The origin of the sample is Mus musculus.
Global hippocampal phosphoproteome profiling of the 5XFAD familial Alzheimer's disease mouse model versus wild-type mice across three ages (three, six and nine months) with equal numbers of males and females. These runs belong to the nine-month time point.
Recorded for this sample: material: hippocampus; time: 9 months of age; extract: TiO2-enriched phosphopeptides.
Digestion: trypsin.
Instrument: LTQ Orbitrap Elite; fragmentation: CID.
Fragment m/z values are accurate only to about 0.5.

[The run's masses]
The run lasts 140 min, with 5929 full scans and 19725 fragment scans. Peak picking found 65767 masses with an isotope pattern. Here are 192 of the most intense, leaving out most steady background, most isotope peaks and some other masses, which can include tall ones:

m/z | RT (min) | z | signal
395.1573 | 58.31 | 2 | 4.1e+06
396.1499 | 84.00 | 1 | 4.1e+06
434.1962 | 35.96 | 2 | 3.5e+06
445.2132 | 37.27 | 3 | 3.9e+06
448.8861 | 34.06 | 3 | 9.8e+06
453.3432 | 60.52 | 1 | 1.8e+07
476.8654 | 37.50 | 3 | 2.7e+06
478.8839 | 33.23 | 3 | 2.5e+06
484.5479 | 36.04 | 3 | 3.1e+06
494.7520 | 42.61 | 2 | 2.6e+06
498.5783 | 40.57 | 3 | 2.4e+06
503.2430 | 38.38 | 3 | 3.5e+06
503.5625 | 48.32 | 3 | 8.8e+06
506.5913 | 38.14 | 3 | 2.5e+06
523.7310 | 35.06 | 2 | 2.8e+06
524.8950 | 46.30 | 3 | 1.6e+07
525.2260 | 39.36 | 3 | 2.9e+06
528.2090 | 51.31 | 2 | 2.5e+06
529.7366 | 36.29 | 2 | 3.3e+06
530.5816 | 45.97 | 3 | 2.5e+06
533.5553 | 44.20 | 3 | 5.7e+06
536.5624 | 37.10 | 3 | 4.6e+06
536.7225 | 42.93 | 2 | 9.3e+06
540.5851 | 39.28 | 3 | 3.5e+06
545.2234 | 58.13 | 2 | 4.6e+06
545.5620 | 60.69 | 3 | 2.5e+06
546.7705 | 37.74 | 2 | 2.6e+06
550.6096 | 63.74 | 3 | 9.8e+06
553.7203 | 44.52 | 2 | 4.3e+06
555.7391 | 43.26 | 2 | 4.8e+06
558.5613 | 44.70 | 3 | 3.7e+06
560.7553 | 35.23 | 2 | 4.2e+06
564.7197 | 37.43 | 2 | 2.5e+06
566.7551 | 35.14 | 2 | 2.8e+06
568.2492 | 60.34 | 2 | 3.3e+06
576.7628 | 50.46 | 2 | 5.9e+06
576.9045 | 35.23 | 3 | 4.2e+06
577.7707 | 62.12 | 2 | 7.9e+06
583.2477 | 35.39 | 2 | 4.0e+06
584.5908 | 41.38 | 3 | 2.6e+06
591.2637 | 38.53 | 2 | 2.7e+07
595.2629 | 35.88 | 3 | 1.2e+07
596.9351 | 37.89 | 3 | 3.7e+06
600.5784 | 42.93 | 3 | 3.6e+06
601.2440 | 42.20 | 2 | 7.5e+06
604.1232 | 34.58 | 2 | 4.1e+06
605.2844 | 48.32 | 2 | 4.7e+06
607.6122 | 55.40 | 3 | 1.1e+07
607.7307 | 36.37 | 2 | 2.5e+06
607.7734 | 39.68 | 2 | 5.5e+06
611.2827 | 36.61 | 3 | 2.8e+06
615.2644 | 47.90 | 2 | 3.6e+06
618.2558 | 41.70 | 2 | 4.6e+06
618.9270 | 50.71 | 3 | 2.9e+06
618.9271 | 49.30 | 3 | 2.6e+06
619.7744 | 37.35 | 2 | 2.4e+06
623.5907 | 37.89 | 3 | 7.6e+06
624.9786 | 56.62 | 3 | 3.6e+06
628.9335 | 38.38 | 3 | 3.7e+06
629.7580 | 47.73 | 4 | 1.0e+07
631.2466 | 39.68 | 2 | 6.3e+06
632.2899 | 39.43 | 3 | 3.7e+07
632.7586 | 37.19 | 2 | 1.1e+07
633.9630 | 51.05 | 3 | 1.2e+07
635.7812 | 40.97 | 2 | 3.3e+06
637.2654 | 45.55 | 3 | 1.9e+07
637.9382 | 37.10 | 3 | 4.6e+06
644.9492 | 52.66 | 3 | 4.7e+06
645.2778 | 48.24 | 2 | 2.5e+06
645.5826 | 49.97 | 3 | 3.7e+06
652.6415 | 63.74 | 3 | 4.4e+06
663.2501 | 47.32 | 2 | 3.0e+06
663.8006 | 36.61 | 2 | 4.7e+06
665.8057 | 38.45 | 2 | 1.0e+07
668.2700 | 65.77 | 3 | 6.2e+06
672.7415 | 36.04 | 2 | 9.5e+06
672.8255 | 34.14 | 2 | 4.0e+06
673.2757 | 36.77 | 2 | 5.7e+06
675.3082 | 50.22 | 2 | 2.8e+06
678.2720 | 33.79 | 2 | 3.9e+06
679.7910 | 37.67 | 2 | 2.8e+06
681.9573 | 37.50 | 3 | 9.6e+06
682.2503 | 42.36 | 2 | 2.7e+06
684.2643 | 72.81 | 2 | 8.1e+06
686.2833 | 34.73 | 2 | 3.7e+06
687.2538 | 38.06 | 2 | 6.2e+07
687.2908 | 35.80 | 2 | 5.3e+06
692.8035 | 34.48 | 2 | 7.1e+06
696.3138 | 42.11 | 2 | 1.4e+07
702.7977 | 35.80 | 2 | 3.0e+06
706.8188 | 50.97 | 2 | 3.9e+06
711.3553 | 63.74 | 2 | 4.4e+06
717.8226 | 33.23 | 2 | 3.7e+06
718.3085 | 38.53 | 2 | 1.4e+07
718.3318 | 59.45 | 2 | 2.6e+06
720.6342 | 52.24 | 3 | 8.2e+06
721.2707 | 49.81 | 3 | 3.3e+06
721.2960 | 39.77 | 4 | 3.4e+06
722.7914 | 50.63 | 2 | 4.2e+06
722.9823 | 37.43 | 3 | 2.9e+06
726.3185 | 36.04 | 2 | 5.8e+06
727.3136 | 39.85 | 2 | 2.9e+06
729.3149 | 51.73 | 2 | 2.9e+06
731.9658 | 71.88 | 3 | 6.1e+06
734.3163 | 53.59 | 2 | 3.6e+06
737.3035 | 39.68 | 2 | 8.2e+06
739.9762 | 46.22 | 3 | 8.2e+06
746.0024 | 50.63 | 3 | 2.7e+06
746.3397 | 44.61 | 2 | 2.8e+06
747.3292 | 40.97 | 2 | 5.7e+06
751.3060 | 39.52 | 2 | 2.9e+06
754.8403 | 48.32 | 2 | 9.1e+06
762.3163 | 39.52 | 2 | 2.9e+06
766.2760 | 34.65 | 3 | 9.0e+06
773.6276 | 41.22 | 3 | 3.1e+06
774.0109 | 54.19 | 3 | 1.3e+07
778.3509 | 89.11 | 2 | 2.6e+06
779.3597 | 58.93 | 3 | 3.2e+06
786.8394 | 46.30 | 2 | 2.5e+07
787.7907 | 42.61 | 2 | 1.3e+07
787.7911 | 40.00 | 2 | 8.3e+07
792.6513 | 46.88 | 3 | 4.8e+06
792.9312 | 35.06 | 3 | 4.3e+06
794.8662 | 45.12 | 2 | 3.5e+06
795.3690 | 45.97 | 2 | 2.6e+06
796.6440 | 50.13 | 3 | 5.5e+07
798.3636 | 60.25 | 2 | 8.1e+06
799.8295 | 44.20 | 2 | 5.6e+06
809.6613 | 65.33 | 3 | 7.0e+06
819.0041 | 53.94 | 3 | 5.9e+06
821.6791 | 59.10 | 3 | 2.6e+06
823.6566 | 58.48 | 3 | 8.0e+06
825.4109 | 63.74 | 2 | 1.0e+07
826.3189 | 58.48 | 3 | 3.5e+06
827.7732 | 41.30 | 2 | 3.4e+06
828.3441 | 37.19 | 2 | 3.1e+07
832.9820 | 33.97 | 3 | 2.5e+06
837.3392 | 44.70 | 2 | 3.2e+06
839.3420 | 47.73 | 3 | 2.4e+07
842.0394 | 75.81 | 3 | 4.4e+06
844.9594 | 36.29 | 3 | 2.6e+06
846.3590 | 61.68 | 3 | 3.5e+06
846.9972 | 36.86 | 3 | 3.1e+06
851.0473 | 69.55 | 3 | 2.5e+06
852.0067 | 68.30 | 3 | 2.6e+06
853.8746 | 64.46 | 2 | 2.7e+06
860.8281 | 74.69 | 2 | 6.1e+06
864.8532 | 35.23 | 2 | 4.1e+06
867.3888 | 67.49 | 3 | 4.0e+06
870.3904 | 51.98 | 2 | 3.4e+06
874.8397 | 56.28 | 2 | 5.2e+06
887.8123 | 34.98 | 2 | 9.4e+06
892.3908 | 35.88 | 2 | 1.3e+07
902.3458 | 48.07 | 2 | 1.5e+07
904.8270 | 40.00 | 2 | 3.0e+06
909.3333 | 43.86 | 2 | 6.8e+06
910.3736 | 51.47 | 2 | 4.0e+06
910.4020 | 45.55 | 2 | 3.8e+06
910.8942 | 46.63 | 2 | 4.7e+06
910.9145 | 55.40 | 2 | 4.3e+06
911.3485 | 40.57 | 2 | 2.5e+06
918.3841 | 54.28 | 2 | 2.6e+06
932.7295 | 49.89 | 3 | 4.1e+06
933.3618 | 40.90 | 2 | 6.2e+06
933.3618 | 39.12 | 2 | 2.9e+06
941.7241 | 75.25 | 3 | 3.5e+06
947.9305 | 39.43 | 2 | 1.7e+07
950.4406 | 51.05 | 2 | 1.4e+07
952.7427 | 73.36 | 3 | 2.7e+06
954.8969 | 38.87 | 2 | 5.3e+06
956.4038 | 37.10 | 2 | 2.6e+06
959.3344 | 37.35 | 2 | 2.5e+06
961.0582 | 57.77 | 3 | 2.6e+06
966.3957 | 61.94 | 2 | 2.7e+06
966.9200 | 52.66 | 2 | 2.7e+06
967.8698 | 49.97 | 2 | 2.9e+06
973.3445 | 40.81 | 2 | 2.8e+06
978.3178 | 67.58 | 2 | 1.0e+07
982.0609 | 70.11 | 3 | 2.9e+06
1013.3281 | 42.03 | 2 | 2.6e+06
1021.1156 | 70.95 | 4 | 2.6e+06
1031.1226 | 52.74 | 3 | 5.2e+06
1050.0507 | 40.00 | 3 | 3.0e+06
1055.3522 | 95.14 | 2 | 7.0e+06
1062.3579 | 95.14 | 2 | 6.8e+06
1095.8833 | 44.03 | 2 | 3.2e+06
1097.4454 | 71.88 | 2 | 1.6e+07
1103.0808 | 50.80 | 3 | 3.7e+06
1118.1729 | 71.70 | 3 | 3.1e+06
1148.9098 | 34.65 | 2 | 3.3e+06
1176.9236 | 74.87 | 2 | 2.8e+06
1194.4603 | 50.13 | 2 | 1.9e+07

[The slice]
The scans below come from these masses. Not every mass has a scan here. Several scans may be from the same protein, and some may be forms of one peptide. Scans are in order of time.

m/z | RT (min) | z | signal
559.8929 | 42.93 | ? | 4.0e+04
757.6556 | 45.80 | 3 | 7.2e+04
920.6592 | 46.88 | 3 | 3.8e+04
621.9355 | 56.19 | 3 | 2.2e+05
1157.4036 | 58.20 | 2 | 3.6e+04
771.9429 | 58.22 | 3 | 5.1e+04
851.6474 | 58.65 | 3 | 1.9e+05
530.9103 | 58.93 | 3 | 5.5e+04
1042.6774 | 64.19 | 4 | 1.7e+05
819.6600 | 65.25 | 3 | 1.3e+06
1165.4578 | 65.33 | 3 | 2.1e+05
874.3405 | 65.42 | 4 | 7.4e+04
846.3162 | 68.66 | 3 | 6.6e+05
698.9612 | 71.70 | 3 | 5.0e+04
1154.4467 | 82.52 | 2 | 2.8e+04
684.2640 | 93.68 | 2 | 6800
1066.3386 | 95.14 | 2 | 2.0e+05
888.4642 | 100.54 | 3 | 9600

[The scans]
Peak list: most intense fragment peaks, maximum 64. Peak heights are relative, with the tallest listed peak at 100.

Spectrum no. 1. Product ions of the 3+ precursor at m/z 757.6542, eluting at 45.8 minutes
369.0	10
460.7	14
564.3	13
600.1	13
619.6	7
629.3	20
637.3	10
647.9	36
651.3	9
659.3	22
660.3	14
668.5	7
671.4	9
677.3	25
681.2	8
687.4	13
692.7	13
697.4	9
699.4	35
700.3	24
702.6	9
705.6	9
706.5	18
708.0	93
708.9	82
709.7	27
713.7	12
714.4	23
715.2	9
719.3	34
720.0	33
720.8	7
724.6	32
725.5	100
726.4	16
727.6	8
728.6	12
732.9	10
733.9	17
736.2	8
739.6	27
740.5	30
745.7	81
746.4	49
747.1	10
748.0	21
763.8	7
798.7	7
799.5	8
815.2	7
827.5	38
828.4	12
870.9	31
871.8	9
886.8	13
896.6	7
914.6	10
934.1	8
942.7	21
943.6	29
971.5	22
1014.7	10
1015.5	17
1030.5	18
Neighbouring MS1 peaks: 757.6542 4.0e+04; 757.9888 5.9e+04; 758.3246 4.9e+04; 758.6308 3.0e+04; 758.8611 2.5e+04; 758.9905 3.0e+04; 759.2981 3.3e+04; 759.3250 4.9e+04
Possible sequences:
1) [+42.0106]-AESGGSSGSSQS[+79.9663]PERPSSLADR [low, 45%]
2) [+42.0106]-AESGGSSGS[+79.9663]SQSPERPSSLADR [very low, 30%]
3) [+42.0106]-AESGGSSGSS[+79.9663]QSPERPSSLADR [very low, 25%]
The peaks do not settle the modification site.
Peak identities (best match):
b(4)-H2O: 369.0
b(7)-H2O: 600.1
y(11)++: 647.9
y(13)-H3PO4++: 706.5
parent-H3PO4+++: 724.6
y(14)++: 798.7
y(15)++: 827.5
y(16)++: 870.9
y(17)++: 914.6
y(18)++ or b(20)-H3PO4++: 942.7
y(19)++: 971.5
y(9): 1030.5

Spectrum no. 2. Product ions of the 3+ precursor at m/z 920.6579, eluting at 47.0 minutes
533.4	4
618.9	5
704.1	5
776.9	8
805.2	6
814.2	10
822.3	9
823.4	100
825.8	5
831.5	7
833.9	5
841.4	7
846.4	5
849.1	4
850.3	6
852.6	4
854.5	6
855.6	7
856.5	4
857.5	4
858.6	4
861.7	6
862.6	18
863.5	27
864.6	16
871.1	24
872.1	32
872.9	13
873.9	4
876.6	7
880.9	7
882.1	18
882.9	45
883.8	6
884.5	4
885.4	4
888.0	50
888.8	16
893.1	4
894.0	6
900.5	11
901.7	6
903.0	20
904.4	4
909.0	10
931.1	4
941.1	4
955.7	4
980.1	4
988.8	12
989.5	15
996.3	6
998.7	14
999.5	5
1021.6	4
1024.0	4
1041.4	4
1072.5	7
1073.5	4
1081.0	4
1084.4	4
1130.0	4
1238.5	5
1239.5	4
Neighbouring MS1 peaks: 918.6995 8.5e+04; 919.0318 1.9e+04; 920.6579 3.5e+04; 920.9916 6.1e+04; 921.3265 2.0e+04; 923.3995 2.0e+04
Possible sequences:
1) GLNGC[+57.0215]DS[+79.9663]PDPDADDSVGHS[+79.9663]PESEDK [moderate, 65%]
2) GLNGC[+57.0215]DS[+79.9663]PDPDADDS[+79.9663]VGHSPESEDK [very low, 15%]
3) GLNGC[+57.0215]DS[+79.9663]PDPDADDSVGHSPES[+79.9663]EDK [very low, 10%]
The peaks do not settle the modification site.
Peak identities (best match):
y(14)++: 776.9
y(7): 871.1
y(16)++: 882.9
parent-H3PO4+++: 888.0
y(18)++: 988.8
b(9): 996.3
y(19)++: 1072.5
y(20)-H3PO4++: 1081.0
y(20)++: 1130.0
y(22)++: 1238.5

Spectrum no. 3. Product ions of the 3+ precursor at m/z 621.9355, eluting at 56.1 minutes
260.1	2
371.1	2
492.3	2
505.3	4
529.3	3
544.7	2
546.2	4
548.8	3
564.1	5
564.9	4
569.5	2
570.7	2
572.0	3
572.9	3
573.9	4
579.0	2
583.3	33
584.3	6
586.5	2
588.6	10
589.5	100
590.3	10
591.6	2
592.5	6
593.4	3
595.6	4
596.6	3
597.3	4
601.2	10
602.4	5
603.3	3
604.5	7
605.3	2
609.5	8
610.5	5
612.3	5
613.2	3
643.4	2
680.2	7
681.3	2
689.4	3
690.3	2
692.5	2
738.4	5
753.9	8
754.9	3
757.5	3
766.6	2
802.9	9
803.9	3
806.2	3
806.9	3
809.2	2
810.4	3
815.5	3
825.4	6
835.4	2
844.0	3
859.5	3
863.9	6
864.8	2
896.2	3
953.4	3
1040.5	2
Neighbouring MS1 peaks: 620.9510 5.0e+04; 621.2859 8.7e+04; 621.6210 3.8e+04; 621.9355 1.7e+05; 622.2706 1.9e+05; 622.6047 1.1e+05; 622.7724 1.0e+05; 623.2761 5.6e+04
Possible sequences:
1) HDLDRDC[+57.0215]ALS[+79.9663]PDELK [very high, 99%]
Peak identities:
y(2): 260.1
b(10)-H3PO4++: 583.3
parent-H3PO4+++: 589.5
y(5): 601.2
y(5) isotope: 602.4
y(11)-H3PO4++: 643.4
b(12)-H3PO4++: 689.4
y(11)++: 692.5
b(12)++: 738.4
b(13)-H3PO4++: 753.9
y(13)-H3PO4++: 757.5
b(13)++: 802.9
b(14)-H3PO4++: 810.4
b(14)++: 859.5
y(14)++: 863.9

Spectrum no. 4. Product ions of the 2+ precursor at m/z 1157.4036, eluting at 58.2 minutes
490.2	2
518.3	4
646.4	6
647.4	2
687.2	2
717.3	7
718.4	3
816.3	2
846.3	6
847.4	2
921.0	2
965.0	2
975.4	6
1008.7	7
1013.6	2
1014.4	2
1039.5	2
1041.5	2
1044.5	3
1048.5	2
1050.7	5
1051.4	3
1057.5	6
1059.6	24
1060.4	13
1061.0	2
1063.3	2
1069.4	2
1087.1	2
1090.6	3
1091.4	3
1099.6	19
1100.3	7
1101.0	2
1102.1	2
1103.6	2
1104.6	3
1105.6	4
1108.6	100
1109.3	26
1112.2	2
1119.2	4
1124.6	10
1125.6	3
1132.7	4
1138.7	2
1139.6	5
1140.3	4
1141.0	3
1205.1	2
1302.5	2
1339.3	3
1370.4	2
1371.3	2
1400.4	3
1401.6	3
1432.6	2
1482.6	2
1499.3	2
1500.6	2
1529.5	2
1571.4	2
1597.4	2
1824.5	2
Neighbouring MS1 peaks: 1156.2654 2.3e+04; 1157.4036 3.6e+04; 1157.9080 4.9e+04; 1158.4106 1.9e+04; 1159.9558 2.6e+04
Possible sequences:
1) AESSDS[+79.9663]GAES[+79.9663]EEEEAQEELK [moderate, 80%]
2) AESS[+79.9663]DSGAES[+79.9663]EEEEAQEELK [very low, 10%]
The peaks do not settle the modification site.
Peak identities (best match):
y(4): 518.3
y(5): 646.4
y(5) isotope: 647.4
b(8)-H3PO4: 687.2
y(6): 717.3
y(6) isotope: 718.4
b(9)-H3PO4: 816.3
y(7): 846.3
y(7) isotope: 847.4
y(8): 975.4
y(18)++: 1057.5
parent-H3PO4++: 1108.6
b(11)-H3PO4: 1112.2
y(11)-H3PO4: 1302.5
b(12): 1339.3
b(13)-H3PO4: 1370.4
b(13)-H3PO4 isotope: 1371.3
y(11): 1400.4
y(11) isotope: 1401.6
b(14)-H3PO4: 1499.3
y(12): 1529.5
b(14): 1597.4

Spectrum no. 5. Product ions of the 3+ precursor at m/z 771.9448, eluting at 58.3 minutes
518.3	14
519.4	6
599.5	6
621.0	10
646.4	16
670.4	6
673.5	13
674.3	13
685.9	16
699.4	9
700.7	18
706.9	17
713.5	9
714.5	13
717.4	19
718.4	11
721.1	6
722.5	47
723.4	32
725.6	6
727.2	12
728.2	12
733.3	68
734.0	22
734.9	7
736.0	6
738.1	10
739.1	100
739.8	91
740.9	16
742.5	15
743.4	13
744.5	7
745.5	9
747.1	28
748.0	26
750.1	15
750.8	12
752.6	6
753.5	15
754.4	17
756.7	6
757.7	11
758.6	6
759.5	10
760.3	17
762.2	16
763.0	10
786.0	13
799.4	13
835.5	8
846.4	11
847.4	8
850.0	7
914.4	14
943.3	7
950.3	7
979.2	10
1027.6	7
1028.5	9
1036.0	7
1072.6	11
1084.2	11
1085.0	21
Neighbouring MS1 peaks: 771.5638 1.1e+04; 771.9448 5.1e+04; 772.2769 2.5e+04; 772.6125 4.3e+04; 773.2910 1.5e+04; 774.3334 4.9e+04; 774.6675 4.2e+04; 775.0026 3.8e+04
Possible sequences:
1) AESSDS[+79.9663]GAES[+79.9663]EEEEAQEELK [very low, 20%]
2) AESS[+79.9663]DSGAES[+79.9663]EEEEAQEELK [very low, 20%]
3) AES[+79.9663]SDSGAES[+79.9663]EEEEAQEELK [very low, 15%]
4) AESS[+79.9663]DS[+79.9663]GAESEEEEAQEELK [very low, 10%]
The peaks do not settle the modification site.
Peak identities (best match):
y(4): 518.3
y(4) isotope: 519.4
y(5): 646.4
b(12)++: 670.4
b(13)-H3PO4++: 685.9
y(6): 717.4
y(6) isotope: 718.4
parent-H3PO4+++: 739.1
b(15)-H3PO4++: 786.0
b(14)++: 799.4
y(7): 846.4
y(7) isotope: 847.4
b(16)-H3PO4++: 850.0
b(9) or b(17)-H3PO4++: 914.4

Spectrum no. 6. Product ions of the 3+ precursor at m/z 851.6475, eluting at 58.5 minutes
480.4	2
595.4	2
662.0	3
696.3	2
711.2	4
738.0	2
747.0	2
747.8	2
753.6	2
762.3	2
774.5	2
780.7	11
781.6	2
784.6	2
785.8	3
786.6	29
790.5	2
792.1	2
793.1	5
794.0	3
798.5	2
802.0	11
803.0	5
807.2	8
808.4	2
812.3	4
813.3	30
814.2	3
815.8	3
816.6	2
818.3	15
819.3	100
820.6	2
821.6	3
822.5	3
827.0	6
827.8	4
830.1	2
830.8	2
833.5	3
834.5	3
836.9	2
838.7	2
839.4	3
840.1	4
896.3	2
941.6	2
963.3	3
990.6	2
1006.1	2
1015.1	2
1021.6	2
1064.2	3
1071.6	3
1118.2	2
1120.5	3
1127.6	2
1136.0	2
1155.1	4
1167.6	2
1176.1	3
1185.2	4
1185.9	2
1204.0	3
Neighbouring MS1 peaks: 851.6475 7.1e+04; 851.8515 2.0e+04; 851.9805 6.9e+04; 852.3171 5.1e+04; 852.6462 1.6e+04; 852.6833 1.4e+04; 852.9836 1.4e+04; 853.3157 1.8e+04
Possible sequences: none found

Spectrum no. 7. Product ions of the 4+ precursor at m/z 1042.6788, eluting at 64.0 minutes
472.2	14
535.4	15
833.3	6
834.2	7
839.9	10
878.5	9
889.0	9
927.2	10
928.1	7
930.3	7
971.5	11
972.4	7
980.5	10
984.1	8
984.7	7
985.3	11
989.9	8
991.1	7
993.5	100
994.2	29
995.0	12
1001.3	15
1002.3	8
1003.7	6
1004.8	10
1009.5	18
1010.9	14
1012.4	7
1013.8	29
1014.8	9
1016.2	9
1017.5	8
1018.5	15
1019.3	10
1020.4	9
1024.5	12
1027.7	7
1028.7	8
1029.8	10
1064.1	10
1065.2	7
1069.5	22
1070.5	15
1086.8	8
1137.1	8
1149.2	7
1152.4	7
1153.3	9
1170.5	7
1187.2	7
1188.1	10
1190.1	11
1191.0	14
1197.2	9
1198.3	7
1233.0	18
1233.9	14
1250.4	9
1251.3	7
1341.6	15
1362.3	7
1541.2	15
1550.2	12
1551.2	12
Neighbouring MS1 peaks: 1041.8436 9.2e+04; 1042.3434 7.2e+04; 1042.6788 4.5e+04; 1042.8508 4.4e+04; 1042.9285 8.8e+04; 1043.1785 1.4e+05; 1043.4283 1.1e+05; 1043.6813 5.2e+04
Possible sequences:
1) ETEVSKGSAES[+79.9663]PDEGITTTEGEGEC[+57.0215]EQT[+79.9663]PEELEPVEK [very low, 30%]
2) ETEVS[+79.9663]KGSAES[+79.9663]PDEGITTTEGEGEC[+57.0215]EQTPEELEPVEK [very low, 10%]
3) ETEVSKGS[+79.9663]AES[+79.9663]PDEGITTTEGEGEC[+57.0215]EQTPEELEPVEK [very low, 10%]
4) ETEVSKGSAES[+79.9663]PDEGITT[+79.9663]TEGEGEC[+57.0215]EQTPEELEPVEK [very low, 5%]
The peaks do not settle the modification site.
Peak identities (best match):
y(4): 472.2
y(9)++: 535.4
y(13)++: 834.2
y(15)-H3PO4++: 878.5
y(15)++: 927.2
y(17)-H3PO4++: 971.5
b(10)-NH3: 1001.3
b(10)-NH3 isotope: 1002.3
b(20)-H3PO4++: 1016.2
y(9): 1069.5
y(9) isotope: 1070.5
y(19)-H3PO4++: 1086.8
y(20)-H3PO4++: 1137.1
y(10)-H3PO4: 1152.4
y(10): 1250.4
y(10) isotope: 1251.3
b(28)-H2O++: 1541.2
b(28)++: 1550.2

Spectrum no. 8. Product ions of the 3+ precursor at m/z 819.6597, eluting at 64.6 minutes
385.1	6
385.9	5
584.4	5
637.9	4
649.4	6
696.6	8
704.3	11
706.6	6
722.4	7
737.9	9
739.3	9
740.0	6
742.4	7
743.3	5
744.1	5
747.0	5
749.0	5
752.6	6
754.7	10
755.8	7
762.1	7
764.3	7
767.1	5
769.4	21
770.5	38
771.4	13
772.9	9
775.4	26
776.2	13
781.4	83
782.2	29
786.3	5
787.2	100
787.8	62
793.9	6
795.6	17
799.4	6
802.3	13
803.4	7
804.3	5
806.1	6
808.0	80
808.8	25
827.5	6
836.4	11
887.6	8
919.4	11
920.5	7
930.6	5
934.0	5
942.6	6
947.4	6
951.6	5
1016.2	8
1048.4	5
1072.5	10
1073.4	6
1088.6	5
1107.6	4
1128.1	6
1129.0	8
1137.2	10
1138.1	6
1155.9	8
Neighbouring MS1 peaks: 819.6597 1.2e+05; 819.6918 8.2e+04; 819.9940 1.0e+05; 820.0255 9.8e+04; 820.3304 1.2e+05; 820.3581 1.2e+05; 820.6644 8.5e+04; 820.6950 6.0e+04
Possible sequences:
1) IAELEEERS[+79.9663]QGSTSNS[+79.9663]DWMK [low, 55%]
2) IAELEEERSQGS[+79.9663]TSNS[+79.9663]DWMK [very low, 25%]
3) IAELEEERS[+79.9663]QGSTS[+79.9663]NSDWMK [very low, 10%]
The peaks do not settle the modification site.
Peak identities (best match):
b(10)-H3PO4++: 584.4
parent-H3PO4+++: 787.2
b(14)++: 799.4
y(7): 947.4
y(16)++: 1016.2
y(8): 1048.4
y(17)++: 1072.5
y(18)++: 1137.2
b(19)++: 1155.9

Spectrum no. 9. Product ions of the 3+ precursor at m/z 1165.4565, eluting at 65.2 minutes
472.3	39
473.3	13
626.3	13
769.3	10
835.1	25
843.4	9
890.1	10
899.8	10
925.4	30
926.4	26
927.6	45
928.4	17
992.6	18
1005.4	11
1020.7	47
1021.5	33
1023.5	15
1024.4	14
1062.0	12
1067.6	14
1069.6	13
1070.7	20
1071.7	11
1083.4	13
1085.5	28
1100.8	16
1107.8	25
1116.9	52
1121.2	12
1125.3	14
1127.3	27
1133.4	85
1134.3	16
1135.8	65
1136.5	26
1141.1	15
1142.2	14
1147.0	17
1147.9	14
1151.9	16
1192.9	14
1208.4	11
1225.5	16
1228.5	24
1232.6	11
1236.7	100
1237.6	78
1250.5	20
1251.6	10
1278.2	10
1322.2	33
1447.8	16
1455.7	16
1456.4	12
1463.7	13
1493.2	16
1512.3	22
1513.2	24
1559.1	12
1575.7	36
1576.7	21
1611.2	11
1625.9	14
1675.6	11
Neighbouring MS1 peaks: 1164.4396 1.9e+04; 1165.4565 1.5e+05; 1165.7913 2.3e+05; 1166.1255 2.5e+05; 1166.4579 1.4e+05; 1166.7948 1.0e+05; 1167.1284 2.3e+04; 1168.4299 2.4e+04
Possible sequences:
1) GSAES[+79.9663]PDEGITTTEGEGEC[+57.0215]EQT[+79.9663]PEELEPVEK [moderate, 75%]
2) GS[+79.9663]AESPDEGITTTEGEGEC[+57.0215]EQT[+79.9663]PEELEPVEK [very low, 10%]
The peaks do not settle the modification site.
Peak identities (best match):
y(4): 472.3
y(4) isotope: 473.3
y(7): 843.4
b(10)-H3PO4: 925.4
y(15)++: 927.6
b(10)-H2O: 1005.4
y(17)++: 1020.7
b(10): 1023.5
y(9): 1069.6
y(19)++: 1135.8
b(12): 1225.5
b(13)-H3PO4: 1228.5
y(21)++: 1236.7
y(10): 1250.5
y(10) isotope: 1251.6
b(26)++: 1447.8
b(14): 1455.7
b(27)++ or b(15): 1512.3
y(27)++: 1575.7
b(30)-H3PO4++: 1625.9
y(29)++: 1675.6

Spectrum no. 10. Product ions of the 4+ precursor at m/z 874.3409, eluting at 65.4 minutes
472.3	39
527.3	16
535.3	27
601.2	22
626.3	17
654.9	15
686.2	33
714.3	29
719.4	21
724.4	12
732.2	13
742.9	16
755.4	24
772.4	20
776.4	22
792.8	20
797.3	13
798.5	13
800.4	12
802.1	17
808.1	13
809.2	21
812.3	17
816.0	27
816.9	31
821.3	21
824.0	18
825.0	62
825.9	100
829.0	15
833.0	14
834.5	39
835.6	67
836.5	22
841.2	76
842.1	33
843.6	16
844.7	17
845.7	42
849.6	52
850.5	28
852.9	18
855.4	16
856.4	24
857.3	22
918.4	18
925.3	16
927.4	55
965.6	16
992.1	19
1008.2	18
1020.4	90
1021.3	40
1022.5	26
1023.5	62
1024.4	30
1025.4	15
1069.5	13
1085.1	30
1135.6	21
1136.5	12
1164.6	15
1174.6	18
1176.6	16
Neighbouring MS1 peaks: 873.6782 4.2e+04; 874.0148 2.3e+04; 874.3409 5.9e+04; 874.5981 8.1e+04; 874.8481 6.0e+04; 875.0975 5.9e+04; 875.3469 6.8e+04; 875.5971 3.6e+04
Possible sequences:
1) GSAES[+79.9663]PDEGITTTEGEGEC[+57.0215]EQT[+79.9663]PEELEPVEK [moderate, 75%]
2) GS[+79.9663]AESPDEGITTTEGEGEC[+57.0215]EQT[+79.9663]PEELEPVEK [very low, 15%]
The peaks do not settle the modification site.
Peak identities (best match):
y(4): 472.3
y(5): 601.2
y(6): 714.3
b(7): 724.4
b(16)-H3PO4++: 772.4
b(9)-H3PO4 or b(16)-H2O++: 812.3
b(16)++: 821.3
y(13)++: 834.5
y(7): 843.6
b(10)-H3PO4: 925.3
y(15)++: 927.4
y(16)++: 992.1
y(17)++: 1020.4
b(10): 1023.5
b(10) isotope: 1024.4
y(9): 1069.5
y(18)++: 1085.1
y(19)++: 1135.6
b(22)-H3PO4++: 1164.6

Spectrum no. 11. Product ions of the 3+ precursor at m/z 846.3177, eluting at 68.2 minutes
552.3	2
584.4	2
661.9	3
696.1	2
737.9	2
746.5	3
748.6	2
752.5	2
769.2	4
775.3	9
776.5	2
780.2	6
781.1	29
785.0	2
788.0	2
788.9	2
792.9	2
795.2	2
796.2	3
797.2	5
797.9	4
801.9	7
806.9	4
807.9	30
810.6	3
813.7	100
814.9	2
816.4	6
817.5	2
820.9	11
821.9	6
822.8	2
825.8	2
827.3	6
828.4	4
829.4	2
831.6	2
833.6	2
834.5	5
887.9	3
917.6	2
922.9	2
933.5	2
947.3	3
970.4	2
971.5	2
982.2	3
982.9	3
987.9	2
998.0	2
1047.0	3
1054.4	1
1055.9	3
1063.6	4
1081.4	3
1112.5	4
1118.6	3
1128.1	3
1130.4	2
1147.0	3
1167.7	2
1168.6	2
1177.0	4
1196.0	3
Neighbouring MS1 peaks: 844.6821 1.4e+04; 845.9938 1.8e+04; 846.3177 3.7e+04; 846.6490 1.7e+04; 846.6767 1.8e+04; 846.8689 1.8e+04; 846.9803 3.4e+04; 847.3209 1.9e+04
Possible sequences:
1) IAELEEERS[+79.9663]QGS[+79.9663]TS[+79.9663]NSDWMK [low, 40%]
2) IAELEEERS[+79.9663]QGS[+79.9663]TSNS[+79.9663]DWMK [very low, 30%]
3) IAELEEERS[+79.9663]QGS[+79.9663]T[+79.9663]SNSDWMK [very low, 10%]
4) IAELEEERS[+79.9663]QGST[+79.9663]S[+79.9663]NSDWMK [very low, 5%]
The peaks do not settle the modification site.
Peak identities (best match):
b(11)++: 661.9
y(12)-H2O++: 775.3
y(6): 780.2
parent-H3PO4+++: 813.7
y(7): 947.3
y(16)++: 1055.9
y(17)-H3PO4++: 1063.6
b(18)-H3PO4++: 1081.4
y(17)++: 1112.5
y(18)-H3PO4++: 1128.1
b(19)-H3PO4++: 1147.0
y(18)++: 1177.0
b(19)++: 1196.0

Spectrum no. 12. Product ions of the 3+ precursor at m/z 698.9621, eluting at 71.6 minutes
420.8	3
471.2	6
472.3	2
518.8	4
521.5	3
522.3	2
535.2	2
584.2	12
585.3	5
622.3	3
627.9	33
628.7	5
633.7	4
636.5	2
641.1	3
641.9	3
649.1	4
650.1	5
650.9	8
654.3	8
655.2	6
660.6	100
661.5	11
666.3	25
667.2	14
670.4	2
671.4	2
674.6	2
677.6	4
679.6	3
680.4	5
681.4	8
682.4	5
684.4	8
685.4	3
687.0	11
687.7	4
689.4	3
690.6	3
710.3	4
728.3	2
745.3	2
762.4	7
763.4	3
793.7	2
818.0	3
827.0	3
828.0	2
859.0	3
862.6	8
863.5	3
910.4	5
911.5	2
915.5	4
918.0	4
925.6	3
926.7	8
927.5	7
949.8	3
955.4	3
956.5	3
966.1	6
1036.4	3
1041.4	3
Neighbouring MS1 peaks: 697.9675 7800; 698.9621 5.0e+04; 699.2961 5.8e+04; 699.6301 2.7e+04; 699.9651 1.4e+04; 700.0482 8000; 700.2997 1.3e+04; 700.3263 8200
Possible sequences:
1) ELEAERSLMSS[+79.9663]PEDLT[+79.9663]K [low, 45%]
2) ELEAERSLMS[+79.9663]S[+79.9663]PEDLTK [very low, 25%]
3) ELEAERSLMS[+79.9663]SPEDLT[+79.9663]K [very low, 20%]
The peaks do not settle the modification site.
Peak identities (best match):
y(9)++: 584.2
parent-H3PO4+++: 666.3
y(6)-H3PO4 or y(11)++: 684.4
b(6): 728.3
y(14)++: 862.6
y(8): 1036.4

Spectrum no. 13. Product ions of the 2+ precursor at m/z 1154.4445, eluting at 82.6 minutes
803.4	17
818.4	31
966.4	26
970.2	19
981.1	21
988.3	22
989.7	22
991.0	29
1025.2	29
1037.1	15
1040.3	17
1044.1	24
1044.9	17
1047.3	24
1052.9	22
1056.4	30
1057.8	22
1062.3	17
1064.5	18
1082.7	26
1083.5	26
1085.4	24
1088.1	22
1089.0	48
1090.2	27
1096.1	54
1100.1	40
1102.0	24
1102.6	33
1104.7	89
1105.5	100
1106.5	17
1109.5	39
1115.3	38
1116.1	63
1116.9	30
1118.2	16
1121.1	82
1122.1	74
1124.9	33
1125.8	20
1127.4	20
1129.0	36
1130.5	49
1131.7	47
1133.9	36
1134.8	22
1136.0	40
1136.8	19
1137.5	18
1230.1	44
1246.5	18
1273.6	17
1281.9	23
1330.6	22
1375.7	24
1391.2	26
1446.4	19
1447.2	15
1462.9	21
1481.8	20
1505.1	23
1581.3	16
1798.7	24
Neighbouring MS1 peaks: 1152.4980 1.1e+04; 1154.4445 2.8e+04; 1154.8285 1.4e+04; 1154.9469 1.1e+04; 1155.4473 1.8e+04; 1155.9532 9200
Possible sequences:
1) FVEWLQNAEEESES[+79.9663]EGEES [low, 45%]
2) FVEWLQNAEEES[+79.9663]ESEGEES [low, 40%]
The peaks do not settle the modification site.
Peak identities (best match):
b(6): 803.4
b(8): 988.3
y(9): 1062.3
parent-H3PO4++: 1105.5
b(10): 1246.5
b(11): 1375.7
y(12): 1391.2

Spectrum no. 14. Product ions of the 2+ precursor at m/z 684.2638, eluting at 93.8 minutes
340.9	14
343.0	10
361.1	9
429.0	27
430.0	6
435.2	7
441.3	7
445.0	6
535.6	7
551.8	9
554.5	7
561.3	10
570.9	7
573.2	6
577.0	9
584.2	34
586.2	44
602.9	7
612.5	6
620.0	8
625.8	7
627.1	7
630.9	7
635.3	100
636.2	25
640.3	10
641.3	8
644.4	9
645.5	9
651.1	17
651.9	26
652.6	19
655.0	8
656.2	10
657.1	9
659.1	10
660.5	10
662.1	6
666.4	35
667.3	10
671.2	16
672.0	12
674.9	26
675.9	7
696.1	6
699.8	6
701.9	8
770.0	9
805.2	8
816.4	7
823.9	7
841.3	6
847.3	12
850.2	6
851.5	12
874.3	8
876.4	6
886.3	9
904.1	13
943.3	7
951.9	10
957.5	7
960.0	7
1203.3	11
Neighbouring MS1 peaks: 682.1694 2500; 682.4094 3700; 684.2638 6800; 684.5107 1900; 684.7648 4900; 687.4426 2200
Possible sequences:
1) SLMS[+79.9663]S[+79.9663]PEDLTK [moderate, 70%]
2) S[+79.9663]LMSS[+79.9663]PEDLTK [very low, 20%]
The peaks do not settle the modification site.
Peak identities (best match):
y(3): 361.1
y(7)++: 435.2
y(9)++: 584.2
parent-H3PO4++: 635.3
b(5): 666.4
b(5) isotope: 667.3
b(7)-H2O: 874.3
b(10)-H2O: 1203.3

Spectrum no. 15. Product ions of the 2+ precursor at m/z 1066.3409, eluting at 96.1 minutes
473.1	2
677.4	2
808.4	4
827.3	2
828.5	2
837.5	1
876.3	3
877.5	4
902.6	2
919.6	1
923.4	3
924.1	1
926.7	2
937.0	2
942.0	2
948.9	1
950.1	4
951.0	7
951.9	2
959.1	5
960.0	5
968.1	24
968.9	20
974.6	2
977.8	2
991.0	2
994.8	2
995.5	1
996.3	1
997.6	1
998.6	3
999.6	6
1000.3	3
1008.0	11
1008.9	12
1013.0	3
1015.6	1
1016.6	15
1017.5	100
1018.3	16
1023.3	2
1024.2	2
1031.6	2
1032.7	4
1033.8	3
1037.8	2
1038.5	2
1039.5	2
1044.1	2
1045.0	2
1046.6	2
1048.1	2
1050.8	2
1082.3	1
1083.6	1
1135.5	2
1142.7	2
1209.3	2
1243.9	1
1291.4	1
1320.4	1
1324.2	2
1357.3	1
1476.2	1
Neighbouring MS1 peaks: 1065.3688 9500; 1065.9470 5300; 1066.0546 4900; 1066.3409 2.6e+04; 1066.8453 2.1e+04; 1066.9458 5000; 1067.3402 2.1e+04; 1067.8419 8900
Possible sequences: unassigned

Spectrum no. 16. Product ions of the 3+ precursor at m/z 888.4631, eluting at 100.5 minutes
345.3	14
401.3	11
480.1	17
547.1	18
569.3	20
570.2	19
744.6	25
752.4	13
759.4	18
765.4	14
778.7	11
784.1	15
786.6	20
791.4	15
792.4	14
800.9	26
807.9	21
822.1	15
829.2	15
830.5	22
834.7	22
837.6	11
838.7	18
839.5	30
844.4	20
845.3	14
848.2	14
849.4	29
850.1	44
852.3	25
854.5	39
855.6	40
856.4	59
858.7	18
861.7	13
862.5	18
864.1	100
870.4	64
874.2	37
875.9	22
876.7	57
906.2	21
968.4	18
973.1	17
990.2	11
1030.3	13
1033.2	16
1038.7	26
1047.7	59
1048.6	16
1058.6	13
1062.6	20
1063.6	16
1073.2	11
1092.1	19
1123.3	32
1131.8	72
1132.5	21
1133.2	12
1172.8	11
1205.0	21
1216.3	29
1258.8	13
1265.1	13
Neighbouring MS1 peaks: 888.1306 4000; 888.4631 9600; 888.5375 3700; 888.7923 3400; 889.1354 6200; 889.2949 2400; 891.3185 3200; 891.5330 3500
Possible sequences:
1) KPS[+79.9663]PTQAAETPALDLPLPSVPAPATL picked at isotope +1 [low, 45%]
2) KPSPT[+79.9663]QAAETPALDLPLPSVPAPATL picked at isotope +1 [very low, 5%]
The peaks do not settle the modification site.
Peak identities (best match):
y(4): 401.3
y(6): 569.3
b(14)++: 744.6
b(15)++ or b(16)-H3PO4++: 800.9
b(8)-NH3: 844.4
b(16)++: 849.4
parent-H3PO4+++: 855.6
b(17)++: 906.2
b(20)-H2O++: 1038.7
b(20)++: 1047.7
y(11): 1062.6
y(11) isotope: 1063.6
b(22)++: 1131.8

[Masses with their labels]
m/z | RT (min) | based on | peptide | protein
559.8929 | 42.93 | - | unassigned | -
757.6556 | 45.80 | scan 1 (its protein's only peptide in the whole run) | [+42.0106]-AESGGSSGSSQS[+79.9663]PERPSSLADR (site uncertain) | Klhl26 (rests on one peptide)
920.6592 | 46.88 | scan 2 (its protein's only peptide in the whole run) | GLNGC[+57.0215]DS[+79.9663]PDPDADDSVGHS[+79.9663]PESEDK (site uncertain) | Mef2c (rests on one peptide)
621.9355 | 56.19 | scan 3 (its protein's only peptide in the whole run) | HDLDRDC[+57.0215]ALS[+79.9663]PDELK | Rhot1 (rests on one peptide)
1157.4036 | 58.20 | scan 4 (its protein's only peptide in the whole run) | AESSDS[+79.9663]GAES[+79.9663]EEEEAQEELK (site uncertain) | Acbd5 (rests on one peptide)
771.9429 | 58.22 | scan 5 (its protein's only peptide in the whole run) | AESSDS[+79.9663]GAES[+79.9663]EEEEAQEELK (only a guess) | Acbd5, if the peptide is right (rests on one peptide)
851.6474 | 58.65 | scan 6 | unassigned | -
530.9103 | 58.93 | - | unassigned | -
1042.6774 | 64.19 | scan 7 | ETEVSKGSAES[+79.9663]PDEGITTTEGEGEC[+57.0215]EQT[+79.9663]PEELEPVEK (only a guess) | Map1b, if the peptide is right
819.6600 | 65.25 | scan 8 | IAELEEERS[+79.9663]QGSTSNS[+79.9663]DWMK (site uncertain) | Map1b
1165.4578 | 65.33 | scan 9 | GSAES[+79.9663]PDEGITTTEGEGEC[+57.0215]EQT[+79.9663]PEELEPVEK (site uncertain) | Map1b
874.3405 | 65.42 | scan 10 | GSAES[+79.9663]PDEGITTTEGEGEC[+57.0215]EQT[+79.9663]PEELEPVEK (site uncertain) | Map1b
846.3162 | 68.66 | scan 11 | IAELEEERS[+79.9663]QGS[+79.9663]TS[+79.9663]NSDWMK (site uncertain) | Map1b
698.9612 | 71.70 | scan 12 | ELEAERSLMSS[+79.9663]PEDLT[+79.9663]K (site uncertain) | Map1b
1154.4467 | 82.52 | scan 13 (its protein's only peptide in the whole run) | FVEWLQNAEEESES[+79.9663]EGEES (site uncertain) | Bzw2 (rests on one peptide)
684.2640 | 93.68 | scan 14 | SLMS[+79.9663]S[+79.9663]PEDLTK (site uncertain) | Map1b
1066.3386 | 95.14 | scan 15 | unassigned | -
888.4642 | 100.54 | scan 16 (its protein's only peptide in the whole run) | KPS[+79.9663]PTQAAETPALDLPLPSVPAPATL picked at isotope +1 (only a guess) | Nelfb, if the peptide is right (rests on one peptide)

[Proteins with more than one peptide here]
- Scans 8, 9, 10, 11, 12 and 14: 4 peptides of Microtubule-associated protein 1B (Map1b, P14873). These scans cover residues 328-347, 819-835 and 884-914 of its 2464 residues. Scan 7 may belong here too.